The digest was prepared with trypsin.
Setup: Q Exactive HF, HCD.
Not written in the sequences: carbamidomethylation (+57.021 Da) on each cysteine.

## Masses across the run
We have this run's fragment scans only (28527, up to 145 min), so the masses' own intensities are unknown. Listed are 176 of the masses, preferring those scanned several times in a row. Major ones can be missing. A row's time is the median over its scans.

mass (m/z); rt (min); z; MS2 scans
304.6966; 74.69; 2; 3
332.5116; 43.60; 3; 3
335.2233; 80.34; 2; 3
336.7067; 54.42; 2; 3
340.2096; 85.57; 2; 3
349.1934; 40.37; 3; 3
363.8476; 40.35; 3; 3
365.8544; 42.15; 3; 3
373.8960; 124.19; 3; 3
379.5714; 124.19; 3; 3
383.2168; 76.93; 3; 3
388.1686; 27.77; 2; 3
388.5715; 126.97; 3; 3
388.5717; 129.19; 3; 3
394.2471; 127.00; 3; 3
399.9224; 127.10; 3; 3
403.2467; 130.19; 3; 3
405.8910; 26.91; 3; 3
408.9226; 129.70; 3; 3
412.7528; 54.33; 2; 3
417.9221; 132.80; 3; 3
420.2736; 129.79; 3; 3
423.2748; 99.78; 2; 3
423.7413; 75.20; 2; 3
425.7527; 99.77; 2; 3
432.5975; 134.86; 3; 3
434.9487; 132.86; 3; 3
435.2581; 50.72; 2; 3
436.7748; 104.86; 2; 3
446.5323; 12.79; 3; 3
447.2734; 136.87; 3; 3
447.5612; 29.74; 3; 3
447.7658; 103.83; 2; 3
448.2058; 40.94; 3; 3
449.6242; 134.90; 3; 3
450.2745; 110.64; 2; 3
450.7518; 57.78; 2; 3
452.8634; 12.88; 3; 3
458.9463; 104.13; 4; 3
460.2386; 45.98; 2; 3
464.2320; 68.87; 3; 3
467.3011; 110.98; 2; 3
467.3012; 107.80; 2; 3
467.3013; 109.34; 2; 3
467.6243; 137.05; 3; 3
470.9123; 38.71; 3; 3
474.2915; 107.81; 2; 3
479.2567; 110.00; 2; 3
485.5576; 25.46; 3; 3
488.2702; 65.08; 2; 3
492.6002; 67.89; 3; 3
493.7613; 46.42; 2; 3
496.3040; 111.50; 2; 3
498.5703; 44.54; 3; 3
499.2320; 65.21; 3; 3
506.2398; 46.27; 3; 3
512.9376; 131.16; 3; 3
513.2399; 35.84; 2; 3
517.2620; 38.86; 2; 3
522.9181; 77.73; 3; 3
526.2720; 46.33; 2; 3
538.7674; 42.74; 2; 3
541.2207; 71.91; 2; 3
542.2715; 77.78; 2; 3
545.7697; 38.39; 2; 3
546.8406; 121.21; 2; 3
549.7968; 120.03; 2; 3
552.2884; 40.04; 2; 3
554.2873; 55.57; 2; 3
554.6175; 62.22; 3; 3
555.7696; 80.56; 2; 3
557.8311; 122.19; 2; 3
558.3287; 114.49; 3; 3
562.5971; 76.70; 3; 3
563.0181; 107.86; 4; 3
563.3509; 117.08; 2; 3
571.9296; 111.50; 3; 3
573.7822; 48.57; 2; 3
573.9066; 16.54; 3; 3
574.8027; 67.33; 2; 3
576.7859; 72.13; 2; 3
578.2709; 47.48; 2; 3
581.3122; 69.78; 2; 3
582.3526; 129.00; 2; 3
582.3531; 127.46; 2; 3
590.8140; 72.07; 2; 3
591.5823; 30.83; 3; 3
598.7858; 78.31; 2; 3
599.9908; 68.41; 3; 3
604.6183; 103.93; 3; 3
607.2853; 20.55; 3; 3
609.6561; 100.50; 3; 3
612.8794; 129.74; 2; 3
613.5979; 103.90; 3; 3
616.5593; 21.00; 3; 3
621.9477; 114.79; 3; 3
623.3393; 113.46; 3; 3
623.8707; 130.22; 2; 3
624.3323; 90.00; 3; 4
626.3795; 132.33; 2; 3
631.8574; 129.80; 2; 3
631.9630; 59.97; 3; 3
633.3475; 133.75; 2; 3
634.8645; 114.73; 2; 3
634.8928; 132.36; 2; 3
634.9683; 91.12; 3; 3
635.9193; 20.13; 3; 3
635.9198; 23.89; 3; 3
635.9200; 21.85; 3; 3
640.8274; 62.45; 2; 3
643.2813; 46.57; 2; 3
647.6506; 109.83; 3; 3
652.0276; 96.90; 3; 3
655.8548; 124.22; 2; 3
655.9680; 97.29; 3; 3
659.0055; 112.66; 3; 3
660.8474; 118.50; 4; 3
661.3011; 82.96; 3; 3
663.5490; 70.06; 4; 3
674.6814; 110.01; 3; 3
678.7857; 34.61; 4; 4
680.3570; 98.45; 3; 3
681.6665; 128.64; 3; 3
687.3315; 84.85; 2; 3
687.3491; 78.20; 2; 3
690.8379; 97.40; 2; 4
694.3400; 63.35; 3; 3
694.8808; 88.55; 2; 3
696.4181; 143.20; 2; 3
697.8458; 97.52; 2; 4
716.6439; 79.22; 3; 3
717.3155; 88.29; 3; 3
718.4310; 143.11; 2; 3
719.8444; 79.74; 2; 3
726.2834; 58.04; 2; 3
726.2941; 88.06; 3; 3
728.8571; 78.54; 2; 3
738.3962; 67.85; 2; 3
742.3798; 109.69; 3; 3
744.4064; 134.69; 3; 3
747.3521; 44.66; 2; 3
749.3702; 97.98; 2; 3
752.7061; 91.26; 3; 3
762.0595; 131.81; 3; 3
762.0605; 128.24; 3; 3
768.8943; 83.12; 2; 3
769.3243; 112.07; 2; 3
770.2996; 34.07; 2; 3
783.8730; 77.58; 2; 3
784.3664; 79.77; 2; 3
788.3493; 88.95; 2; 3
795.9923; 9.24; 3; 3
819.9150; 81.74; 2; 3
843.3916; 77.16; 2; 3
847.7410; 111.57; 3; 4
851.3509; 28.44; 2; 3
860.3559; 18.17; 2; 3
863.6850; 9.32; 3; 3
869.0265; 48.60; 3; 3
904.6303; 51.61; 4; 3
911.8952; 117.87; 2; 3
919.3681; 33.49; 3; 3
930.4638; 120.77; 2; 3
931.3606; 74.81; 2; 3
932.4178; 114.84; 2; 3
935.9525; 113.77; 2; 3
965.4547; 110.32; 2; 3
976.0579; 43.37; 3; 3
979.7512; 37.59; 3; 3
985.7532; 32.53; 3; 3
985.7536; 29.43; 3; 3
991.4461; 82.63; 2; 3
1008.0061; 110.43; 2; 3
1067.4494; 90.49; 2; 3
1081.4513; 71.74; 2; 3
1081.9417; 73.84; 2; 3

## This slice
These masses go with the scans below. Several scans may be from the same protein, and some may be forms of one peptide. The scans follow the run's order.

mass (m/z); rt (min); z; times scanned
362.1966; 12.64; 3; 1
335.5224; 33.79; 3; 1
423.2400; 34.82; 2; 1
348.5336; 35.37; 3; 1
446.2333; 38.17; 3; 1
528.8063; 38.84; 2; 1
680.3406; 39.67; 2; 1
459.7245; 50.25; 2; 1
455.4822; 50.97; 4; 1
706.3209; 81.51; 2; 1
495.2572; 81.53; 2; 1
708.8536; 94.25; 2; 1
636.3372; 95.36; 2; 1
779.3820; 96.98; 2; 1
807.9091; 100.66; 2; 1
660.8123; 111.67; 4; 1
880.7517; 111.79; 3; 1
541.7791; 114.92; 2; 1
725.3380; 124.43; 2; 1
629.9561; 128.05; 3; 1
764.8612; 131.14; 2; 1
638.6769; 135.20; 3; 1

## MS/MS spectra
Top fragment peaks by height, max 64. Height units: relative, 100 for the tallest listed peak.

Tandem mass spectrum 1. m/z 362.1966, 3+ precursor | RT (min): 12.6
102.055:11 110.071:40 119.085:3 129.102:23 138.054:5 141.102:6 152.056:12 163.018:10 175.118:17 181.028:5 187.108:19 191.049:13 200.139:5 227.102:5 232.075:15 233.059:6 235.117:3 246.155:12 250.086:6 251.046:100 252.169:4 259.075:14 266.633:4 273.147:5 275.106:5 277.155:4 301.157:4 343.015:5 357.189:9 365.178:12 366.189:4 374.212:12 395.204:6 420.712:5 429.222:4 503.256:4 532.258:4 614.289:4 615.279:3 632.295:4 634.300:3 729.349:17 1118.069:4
Matched peaks:
y_1 175.12
y_2 246.16
y_3 374.21
y_4 503.26
y_5 632.30
y_6 729.35
y_6++ 365.18
y_7++ 429.22
y_3-NH3 357.19
y_5-H2O 614.29
y_7-NH3++ 420.71
a_2 200.14
E immonium 102.06
Suggested sequence: NLKPEEQAR
Conf.: firm

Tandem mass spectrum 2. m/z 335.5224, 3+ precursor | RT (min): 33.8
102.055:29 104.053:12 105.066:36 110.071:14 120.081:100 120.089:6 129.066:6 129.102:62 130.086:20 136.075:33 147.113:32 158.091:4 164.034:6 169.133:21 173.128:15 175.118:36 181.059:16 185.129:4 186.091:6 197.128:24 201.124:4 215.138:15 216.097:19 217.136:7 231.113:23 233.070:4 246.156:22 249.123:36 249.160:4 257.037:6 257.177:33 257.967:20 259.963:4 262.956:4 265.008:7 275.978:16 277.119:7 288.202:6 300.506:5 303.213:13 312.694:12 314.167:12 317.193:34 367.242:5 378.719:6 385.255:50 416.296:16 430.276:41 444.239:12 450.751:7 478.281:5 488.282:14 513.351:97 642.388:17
Matched peaks:
y_1 147.11
y_2 303.21
y_3 416.30
y_4 513.35
y_4++ 257.18
y_5 642.39
b_2 216.10
y_1-H2O 129.10
y_1-NH3 130.09
y_5-H2O++ 312.69
y_7-NH3++ 450.75
PIR internal 367.24
E immonium 102.06
F immonium 120.08
Suggested sequence: SQFEPIRK
Conf.: firm

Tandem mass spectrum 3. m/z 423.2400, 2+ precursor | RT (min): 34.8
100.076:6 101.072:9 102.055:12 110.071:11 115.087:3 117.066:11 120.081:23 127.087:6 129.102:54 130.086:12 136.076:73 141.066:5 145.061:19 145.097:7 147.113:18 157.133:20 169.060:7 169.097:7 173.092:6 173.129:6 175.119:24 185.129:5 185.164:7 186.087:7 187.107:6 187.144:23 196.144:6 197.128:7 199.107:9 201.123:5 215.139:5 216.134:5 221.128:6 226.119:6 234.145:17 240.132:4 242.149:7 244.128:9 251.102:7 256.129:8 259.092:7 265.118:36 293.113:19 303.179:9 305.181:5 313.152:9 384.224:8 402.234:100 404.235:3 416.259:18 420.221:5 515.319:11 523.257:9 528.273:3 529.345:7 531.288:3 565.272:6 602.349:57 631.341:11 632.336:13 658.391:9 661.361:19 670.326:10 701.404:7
Matched peaks:
y_1 147.11
y_2 234.15
y_3 305.18
y_4 402.23
y_5 515.32
y_6 602.35
b_2 145.06
b_3 244.13
y_1-H2O 129.10
y_1-NH3 130.09
y_4-H2O 384.22
b_3-H2O 226.12
b_4-H2O 313.15
a_2 117.07
a_3 216.13
PAS internal 256.13
Suggested sequence: SGVSIPASK
Conf.: firm

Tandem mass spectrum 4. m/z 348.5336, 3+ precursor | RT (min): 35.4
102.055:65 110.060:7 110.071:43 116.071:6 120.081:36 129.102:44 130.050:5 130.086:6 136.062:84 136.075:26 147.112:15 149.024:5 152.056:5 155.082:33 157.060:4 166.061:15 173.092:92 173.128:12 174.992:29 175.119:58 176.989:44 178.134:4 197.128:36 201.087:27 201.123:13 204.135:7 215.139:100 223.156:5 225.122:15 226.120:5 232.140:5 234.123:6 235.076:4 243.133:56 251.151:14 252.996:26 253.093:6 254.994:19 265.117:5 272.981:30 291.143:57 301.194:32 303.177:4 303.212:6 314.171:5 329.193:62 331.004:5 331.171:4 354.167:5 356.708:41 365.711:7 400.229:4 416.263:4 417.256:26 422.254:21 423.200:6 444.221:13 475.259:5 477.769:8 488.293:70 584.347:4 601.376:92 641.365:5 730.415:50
Matched peaks:
y_1 175.12
y_2 303.21
y_3 417.26
y_4 488.29
y_5 601.38
y_5++ 301.19
y_6 730.42
y_6++ 365.71
y_7++ 422.25
b_2 201.09
b_3 314.17
y_3-NH3 400.23
y_5-NH3 584.35
y_6-H2O++ 356.71
y_8-H2O++ 477.77
a_2 173.09
E immonium 102.06
Suggested sequence: AELELANKR
Conf.: firm

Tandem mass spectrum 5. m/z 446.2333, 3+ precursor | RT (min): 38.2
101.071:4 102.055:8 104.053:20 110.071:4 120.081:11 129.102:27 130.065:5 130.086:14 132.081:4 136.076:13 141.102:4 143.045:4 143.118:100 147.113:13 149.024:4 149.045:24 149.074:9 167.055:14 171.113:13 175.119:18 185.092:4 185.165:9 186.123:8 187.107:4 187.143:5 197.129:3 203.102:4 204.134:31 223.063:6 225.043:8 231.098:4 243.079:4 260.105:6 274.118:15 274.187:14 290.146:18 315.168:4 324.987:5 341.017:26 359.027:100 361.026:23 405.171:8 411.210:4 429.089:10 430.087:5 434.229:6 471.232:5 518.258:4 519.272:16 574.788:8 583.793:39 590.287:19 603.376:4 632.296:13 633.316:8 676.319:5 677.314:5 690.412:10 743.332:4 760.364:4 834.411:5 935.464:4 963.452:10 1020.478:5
Matched peaks:
y_1 147.11
y_2 204.13
y_4 434.23
y_9++ 519.27
y_10++ 583.79
b_2 171.11
y_1-H2O 129.10
y_1-NH3 130.09
y_2-H2O 186.12
y_2-NH3 187.11
y_3-H2O 315.17
y_10-H2O++ 574.79
a_2 143.12
EANR internal 471.23
E immonium 102.06
Y immonium 136.08
Suggested sequence: GIEANRVYTEGK
Conf.: good

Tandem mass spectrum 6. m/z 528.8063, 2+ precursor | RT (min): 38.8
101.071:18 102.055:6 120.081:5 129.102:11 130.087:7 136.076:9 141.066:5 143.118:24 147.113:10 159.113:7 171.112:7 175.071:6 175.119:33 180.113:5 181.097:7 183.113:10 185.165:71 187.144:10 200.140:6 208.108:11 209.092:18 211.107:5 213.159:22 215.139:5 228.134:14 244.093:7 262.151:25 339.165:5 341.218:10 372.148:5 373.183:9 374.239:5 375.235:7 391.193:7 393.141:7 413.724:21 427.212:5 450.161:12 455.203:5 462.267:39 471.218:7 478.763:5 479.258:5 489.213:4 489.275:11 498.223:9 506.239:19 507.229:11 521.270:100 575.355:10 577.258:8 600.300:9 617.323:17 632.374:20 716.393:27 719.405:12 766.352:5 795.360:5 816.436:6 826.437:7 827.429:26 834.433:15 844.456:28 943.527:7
Matched peaks:
y_1 147.11
y_3 374.24
y_4 489.28
y_5 617.32
y_6 716.39
y_7 844.46
y_8 943.53
b_2 213.16
b_3 341.22
y_1-H2O 129.10
y_1-NH3 130.09
y_5-NH3 600.30
y_7-H2O 826.44
y_7-NH3 827.43
y_7-H2O++ 413.72
a_2 185.17
QVQD internal 471.22
Q immonium 101.07
Suggested sequence: IVQVQDQVK
Conf.: firm

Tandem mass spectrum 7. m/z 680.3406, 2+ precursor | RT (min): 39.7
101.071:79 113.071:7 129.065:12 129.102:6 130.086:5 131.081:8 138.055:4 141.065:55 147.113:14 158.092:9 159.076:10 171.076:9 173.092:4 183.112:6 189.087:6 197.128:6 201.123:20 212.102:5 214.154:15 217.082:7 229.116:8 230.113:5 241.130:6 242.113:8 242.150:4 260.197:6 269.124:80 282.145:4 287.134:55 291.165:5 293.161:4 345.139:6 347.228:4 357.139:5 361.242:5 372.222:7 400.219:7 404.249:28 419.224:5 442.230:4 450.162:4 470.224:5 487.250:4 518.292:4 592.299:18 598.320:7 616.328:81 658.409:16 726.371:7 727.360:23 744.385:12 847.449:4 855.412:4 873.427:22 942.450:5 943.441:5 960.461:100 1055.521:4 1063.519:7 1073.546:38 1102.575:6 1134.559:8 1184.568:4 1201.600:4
Matched peaks:
y_1 147.11
y_2 260.20
y_3 347.23
y_4 404.25
y_6 616.33
y_7 744.39
y_8 873.43
y_9 960.46
y_10 1073.55
y_11 1201.60
b_2 159.08
b_3 287.13
b_4 400.22
b_5 487.25
y_1-H2O 129.10
y_1-NH3 130.09
y_6-H2O 598.32
y_7-H2O 726.37
y_7-NH3 727.36
y_8-H2O 855.41
y_9-H2O 942.45
y_9-NH3 943.44
y_11-NH3 1184.57
y_11-H2O++ 592.30
b_2-H2O 141.07
b_3-H2O 269.12
b_5-NH3 470.22
a_2 131.08
a_4 372.22
IS-H2O internal 183.11
SE-CO internal 189.09
IS internal 201.12
TQ-H2O internal 212.10
QI-CO internal 214.15
SE internal 217.08
TQ internal 230.11
QI internal 242.15
SEQ internal 345.14
PDGS internal 357.14
Q immonium 101.07
Suggested sequence: GTQISEQPDGSLK
Conf.: firm

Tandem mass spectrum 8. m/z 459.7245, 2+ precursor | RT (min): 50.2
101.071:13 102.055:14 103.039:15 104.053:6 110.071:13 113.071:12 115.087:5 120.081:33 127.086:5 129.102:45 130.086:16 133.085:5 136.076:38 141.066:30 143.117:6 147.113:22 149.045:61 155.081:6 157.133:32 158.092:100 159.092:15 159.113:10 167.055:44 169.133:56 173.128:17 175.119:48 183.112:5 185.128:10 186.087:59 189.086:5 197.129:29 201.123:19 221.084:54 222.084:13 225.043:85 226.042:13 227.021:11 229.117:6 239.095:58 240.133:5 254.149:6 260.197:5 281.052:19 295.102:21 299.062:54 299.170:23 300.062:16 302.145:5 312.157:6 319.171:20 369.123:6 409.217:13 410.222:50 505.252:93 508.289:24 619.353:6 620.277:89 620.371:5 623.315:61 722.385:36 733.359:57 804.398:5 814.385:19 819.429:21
Matched peaks:
y_1 175.12
y_3 319.17
y_4 505.25
y_5 620.28
y_6 733.36
y_7 804.40
b_2 186.09
b_3 299.17
y_3-NH3 302.15
a_2 158.09
W immonium 159.09
Suggested sequence: NAIDWGSR
Conf.: firm

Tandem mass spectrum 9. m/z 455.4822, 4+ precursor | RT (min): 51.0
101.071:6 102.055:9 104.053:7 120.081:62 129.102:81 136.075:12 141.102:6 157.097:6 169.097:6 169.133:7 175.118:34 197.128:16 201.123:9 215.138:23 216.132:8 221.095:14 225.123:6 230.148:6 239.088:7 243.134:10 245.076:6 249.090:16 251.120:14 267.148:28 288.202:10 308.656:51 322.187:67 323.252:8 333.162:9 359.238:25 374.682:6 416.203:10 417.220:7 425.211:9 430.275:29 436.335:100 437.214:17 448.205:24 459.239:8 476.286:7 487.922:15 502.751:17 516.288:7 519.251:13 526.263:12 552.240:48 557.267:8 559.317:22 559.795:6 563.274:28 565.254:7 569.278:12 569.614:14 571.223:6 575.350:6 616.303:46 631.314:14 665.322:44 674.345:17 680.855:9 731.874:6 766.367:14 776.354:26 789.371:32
Matched peaks:
y_1 175.12
y_2 288.20
y_3 359.24
y_4 430.28
y_5 559.32
y_6 674.35
y_7 789.37
y_8++ 459.24
y_9++ 502.75
y_12++ 680.86
y_13+++ 487.92
y_14+++ 526.26
y_15+++ 569.28
b_2 243.13
b_2-H2O 225.12
a_2 215.14
E immonium 102.06
y_15+++ isotope 569.61
Suggested sequence: IEDTKDLSKDDEAALR
Conf.: firm

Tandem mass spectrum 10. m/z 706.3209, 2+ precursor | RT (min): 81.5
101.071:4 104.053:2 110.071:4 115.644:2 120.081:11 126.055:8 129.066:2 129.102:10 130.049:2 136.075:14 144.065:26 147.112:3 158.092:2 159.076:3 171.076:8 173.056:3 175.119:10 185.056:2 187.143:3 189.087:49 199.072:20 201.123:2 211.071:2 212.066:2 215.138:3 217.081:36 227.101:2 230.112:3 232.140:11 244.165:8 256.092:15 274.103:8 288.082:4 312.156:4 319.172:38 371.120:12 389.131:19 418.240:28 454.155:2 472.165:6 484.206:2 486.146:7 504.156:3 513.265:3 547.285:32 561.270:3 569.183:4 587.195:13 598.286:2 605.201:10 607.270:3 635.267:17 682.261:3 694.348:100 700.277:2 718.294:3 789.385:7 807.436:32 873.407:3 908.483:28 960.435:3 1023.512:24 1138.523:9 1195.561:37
Matched peaks:
y_1 175.12
y_2 232.14
y_3 319.17
y_4 418.24
y_5 547.29
y_6 694.35
y_7 807.44
y_8 908.48
y_9 1023.51
y_10 1138.52
y_11 1195.56
y_11++ 598.29
b_2 217.08
b_3 274.10
b_4 389.13
b_5 504.16
b_6 605.20
b_7 718.29
y_1-NH3 158.09
b_2-H2O 199.07
b_3-H2O 256.09
b_4-H2O 371.12
b_5-H2O 486.15
b_6-H2O 587.20
b_7-H2O 700.28
a_2 189.09
TG internal 159.08
GD internal 173.06
TI-CO internal 187.14
TI internal 215.14
GDD internal 288.08
F immonium 120.08
Suggested sequence: DTGDDTIFEVSGR
Conf.: firm

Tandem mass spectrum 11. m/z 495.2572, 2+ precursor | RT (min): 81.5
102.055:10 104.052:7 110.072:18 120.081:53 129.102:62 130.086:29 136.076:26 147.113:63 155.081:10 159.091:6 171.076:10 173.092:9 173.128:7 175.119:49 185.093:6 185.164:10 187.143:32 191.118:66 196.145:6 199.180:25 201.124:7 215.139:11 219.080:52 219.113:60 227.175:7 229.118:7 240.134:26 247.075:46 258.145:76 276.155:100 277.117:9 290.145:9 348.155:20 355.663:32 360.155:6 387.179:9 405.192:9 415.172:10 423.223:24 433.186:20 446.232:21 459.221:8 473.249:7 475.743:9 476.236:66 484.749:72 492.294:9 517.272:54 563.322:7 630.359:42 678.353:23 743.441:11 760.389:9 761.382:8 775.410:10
Matched peaks:
y_1 175.12
y_2 290.15
y_4 446.23
y_5 517.27
y_6 630.36
y_7 743.44
b_2 247.08
b_3 360.16
b_4 473.25
a_2 219.08
M immonium 104.05
Suggested sequence: DMLLAVGDR
Conf.: firm

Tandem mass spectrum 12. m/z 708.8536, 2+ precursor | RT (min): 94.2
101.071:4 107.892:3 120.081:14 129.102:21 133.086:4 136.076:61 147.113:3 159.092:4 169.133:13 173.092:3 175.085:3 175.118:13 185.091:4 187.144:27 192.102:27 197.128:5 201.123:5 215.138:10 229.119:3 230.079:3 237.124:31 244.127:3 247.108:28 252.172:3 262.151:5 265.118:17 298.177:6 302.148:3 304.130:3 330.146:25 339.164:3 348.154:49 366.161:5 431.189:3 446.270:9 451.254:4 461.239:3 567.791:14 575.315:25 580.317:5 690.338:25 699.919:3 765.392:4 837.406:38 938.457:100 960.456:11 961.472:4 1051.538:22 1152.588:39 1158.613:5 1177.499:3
Matched peaks: no ion series assigned
Suggested sequence: none found

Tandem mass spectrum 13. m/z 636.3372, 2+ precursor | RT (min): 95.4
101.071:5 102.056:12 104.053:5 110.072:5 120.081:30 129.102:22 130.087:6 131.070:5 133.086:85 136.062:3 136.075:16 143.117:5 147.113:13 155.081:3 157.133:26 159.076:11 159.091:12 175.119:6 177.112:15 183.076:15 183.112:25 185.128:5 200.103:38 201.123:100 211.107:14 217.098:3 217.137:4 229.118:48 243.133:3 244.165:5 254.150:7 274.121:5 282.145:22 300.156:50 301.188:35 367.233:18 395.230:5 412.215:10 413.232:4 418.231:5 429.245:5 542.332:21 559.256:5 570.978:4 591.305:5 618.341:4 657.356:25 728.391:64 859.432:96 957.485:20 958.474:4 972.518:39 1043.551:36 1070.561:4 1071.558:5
Matched peaks: no ion series assigned
Suggested sequence: no confident match

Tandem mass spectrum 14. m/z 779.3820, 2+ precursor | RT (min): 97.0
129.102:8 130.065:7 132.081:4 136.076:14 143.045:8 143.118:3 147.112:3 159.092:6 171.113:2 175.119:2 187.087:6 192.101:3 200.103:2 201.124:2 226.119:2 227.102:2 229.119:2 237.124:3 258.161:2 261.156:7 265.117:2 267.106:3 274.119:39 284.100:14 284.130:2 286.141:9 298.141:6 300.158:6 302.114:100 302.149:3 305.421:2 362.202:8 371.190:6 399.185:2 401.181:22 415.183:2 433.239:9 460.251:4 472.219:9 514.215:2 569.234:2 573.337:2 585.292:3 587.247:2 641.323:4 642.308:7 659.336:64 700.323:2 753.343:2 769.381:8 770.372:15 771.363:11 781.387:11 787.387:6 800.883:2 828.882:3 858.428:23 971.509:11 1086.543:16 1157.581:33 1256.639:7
Matched peaks: no ion series assigned
Suggested sequence: unidentified

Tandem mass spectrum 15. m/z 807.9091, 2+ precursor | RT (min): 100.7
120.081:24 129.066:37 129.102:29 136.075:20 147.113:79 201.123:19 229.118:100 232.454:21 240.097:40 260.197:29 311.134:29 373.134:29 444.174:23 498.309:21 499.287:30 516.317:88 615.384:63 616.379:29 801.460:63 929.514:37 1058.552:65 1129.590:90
Matched peaks:
y_1 147.11
y_2 260.20
y_4 516.32
y_5 615.38
y_6 801.46
y_7 929.51
y_8 1058.55
y_9 1129.59
b_2 229.12
y_1-H2O 129.10
y_4-NH3 499.29
a_2 201.12
DEQ internal 373.13
DEQA internal 444.17
Suggested sequence: IDEQAEQWVQQLK
Conf.: firm

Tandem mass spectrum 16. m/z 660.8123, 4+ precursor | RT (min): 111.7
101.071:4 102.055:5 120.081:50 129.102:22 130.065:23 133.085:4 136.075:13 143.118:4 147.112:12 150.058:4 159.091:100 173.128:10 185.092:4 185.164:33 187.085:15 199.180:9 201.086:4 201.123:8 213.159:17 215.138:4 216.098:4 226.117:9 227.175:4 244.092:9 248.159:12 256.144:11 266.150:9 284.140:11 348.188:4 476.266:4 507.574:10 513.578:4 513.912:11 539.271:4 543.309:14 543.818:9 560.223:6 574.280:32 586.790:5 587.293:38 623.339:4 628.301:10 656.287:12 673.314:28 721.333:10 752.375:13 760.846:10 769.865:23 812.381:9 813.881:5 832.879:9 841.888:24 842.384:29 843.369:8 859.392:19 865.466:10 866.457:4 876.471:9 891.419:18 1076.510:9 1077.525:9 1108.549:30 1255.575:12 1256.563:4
Matched peaks:
y_1 147.11
y_3 348.19
y_5 574.28
y_7 812.38
y_11 1255.58
y_11++ 628.30
y_12++ 721.33
y_13++ 769.87
y_13+++ 513.58
y_15++ 841.89
y_16++ 891.42
b_5 560.22
b_6 673.31
b_7 859.39
y_1-H2O 129.10
y_13-H2O++ 760.85
y_15-H2O++ 832.88
b_2-H2O 226.12
b_6-NH3 656.29
b_7-NH3 842.38
SI-CO internal 173.13
SP internal 185.09
SI internal 201.12
EN-CO internal 216.10
EN internal 244.09
PW-CO internal 256.14
PW internal 284.14
E immonium 102.06
W immonium 159.09
Suggested sequence: DKSDNLWVGSPWSIENHTPENSK
Conf.: firm

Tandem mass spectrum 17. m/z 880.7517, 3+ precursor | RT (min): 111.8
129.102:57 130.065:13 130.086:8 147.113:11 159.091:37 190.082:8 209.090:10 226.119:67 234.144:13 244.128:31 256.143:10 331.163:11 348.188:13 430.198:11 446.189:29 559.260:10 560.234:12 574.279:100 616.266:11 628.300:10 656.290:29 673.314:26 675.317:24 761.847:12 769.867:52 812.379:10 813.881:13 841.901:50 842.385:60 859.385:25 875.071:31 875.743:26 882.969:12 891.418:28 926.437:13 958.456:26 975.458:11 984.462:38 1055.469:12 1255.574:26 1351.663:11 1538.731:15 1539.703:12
The same neutral mass as scan 16, in a different charge state and at about the same time. Recurring here: scan 16's y_3, y_5, y_7, y_11, y_11++, y_13++, y_15++ and y_16++.
Matched peaks:
y_1 147.11
y_2 234.14
y_3 348.19
y_5 574.28
y_7 812.38
y_8 926.44
y_9 1055.47
y_11 1255.57
y_11++ 628.30
y_13 1538.73
y_13++ 769.87
y_15++ 841.90
y_16++ 891.42
y_17++ 984.46
b_2 244.13
b_3 331.16
b_4 446.19
b_5 560.23
b_6 673.31
b_7 859.39
b_7++ 430.20
b_8 958.46
y_1-H2O 129.10
y_1-NH3 130.09
y_17-H2O++ 975.46
b_2-H2O 226.12
b_6-NH3 656.29
p-NH3+++ 875.07
W immonium 159.09
Suggested sequence: DKSDNLWVGSPWSIENHTPENSK
Conf.: firm

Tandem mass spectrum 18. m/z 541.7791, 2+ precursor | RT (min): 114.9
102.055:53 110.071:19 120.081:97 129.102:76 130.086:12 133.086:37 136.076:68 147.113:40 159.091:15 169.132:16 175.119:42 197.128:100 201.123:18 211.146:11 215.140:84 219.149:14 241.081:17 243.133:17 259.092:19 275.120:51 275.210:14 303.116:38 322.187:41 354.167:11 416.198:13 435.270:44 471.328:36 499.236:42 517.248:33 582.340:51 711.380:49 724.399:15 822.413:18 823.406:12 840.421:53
Matched peaks:
y_1 175.12
y_2 322.19
y_3 435.27
y_4 582.34
y_5 711.38
y_6 840.42
b_2 243.13
y_6-H2O 822.41
b_3-H2O 354.17
a_1 102.06
a_2 215.14
EE-H2O internal 241.08
EE internal 259.09
F immonium 120.08
Suggested sequence: EIEEFLFR
Conf.: firm

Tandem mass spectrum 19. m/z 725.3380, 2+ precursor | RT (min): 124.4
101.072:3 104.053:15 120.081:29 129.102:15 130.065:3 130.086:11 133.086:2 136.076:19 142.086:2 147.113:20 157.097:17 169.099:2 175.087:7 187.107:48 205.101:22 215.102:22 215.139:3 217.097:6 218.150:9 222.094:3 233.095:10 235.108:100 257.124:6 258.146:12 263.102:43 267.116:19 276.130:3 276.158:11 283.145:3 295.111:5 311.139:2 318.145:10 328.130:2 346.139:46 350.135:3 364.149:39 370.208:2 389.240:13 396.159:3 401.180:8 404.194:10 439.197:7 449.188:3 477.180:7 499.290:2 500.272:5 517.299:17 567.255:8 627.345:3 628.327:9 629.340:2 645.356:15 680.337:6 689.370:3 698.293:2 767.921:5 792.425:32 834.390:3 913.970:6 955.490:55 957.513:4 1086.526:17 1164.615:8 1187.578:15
Matched peaks:
y_1 147.11
y_2 276.16
y_3 389.24
y_4 517.30
y_5 645.36
y_6 792.43
y_7 955.49
y_8 1086.53
y_9 1187.58
b_2 263.10
b_3 364.15
y_1-H2O 129.10
y_1-NH3 130.09
y_2-H2O 258.15
y_4-H2O 499.29
y_4-NH3 500.27
y_5-H2O 627.35
y_5-NH3 628.33
b_3-H2O 346.14
b_4-H2O 477.18
a_2 235.11
TM-CO internal 205.10
TM internal 233.10
QQ internal 257.12
MY-CO internal 267.12
YF-CO internal 283.15
MY internal 295.11
YF internal 311.14
QQI internal 370.21
TMY internal 396.16
FQQ internal 404.19
YFQ internal 439.20
YFQQ internal 567.26
Q immonium 101.07
M immonium 104.05
F immonium 120.08
Y immonium 136.08
Suggested sequence: DFTMYFQQIEK
Conf.: firm

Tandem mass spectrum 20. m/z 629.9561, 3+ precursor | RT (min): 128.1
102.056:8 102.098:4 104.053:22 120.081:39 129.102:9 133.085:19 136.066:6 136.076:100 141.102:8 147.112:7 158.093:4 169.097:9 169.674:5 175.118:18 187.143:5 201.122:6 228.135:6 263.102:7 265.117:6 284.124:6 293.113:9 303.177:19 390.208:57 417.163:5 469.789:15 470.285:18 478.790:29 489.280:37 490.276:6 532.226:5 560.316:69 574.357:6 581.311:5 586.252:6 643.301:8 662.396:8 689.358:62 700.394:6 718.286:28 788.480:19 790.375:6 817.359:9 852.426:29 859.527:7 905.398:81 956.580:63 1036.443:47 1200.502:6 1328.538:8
Matched peaks:
y_1 175.12
y_3 303.18
y_4 390.21
y_5 489.28
y_6 560.32
y_7 689.36
y_8 852.43
b_5 643.30
b_6 790.38
b_7 905.40
b_8 1036.44
b_10 1328.54
y_1-NH3 158.09
a_1 102.06
FD internal 263.10
YE-CO internal 265.12
YE internal 293.11
M immonium 104.05
F immonium 120.08
Y immonium 136.08
Suggested sequence: EREDLFDMYEAVSGAR
Conf.: firm

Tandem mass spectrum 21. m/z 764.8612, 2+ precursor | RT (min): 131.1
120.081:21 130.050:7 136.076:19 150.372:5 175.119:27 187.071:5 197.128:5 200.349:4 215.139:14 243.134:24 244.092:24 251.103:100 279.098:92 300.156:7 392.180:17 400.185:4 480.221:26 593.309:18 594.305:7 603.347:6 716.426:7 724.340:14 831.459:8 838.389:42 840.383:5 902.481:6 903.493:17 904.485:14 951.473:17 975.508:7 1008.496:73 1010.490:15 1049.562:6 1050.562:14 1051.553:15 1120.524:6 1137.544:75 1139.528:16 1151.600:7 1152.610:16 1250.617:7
Matched peaks:
y_1 175.12
y_4 480.22
y_5 593.31
y_6 724.34
y_7 838.39
y_8 951.47
y_9 1008.50
y_10 1137.54
y_11 1250.62
b_2 279.10
b_3 392.18
y_10-NH3 1120.52
a_2 251.10
EG internal 187.07
IE-CO internal 215.14
IE internal 243.13
IEG internal 300.16
Y immonium 136.08
Suggested sequence: DYIEGLNMLSSMR
Conf.: firm

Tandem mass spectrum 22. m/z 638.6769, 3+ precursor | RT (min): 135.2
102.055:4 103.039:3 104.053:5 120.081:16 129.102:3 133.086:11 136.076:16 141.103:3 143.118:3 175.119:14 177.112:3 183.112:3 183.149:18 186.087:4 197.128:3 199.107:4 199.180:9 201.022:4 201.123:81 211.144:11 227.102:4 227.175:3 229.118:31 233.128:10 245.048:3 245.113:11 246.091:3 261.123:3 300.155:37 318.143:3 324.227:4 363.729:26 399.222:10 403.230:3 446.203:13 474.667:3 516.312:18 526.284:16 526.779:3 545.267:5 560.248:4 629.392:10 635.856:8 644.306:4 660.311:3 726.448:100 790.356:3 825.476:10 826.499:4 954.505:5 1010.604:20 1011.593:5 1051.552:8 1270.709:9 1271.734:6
Matched peaks:
y_1 175.12
y_3 403.23
y_4 516.31
y_5 629.39
y_6 726.45
y_6++ 363.73
y_9 1010.60
y_11 1270.71
y_11++ 635.86
b_2 229.12
b_3 300.16
b_4 399.22
b_6 644.31
a_2 201.12
PI-CO internal 183.15
GQ internal 186.09
VP internal 197.13
IL-CO internal 199.18
PI internal 211.14
IL internal 227.18
PY-CO internal 233.13
MN internal 246.09
PY internal 261.12
PYG internal 318.14
PIL internal 324.23
PYGQ internal 446.20
PYGQV internal 545.27
E immonium 102.06
M immonium 104.05
Y immonium 136.08
Suggested sequence: DIAVMNPYGQVPILVER
Conf.: firm

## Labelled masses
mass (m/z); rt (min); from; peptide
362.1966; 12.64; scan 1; NLKPEEQAR
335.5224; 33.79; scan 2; SQFEPIRK
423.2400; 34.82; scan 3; SGVSIPASK
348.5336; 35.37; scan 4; AELELANKR
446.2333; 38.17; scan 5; GIEANRVYTEGK
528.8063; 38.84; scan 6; IVQVQDQVK
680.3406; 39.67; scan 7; GTQISEQPDGSLK
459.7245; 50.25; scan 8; NAIDWGSR
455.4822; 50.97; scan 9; IEDTKDLSKDDEAALR
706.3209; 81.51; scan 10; DTGDDTIFEVSGR
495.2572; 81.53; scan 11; DMLLAVGDR
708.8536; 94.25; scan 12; unknown
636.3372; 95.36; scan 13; unknown
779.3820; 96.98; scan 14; unknown
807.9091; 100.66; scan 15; IDEQAEQWVQQLK
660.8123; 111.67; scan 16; DKSDNLWVGSPWSIENHTPENSK
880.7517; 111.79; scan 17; DKSDNLWVGSPWSIENHTPENSK
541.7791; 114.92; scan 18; EIEEFLFR
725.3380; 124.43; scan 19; DFTMYFQQIEK
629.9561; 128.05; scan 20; EREDLFDMYEAVSGAR
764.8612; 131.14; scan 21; DYIEGLNMLSSMR
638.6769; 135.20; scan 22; DIAVMNPYGQVPILVER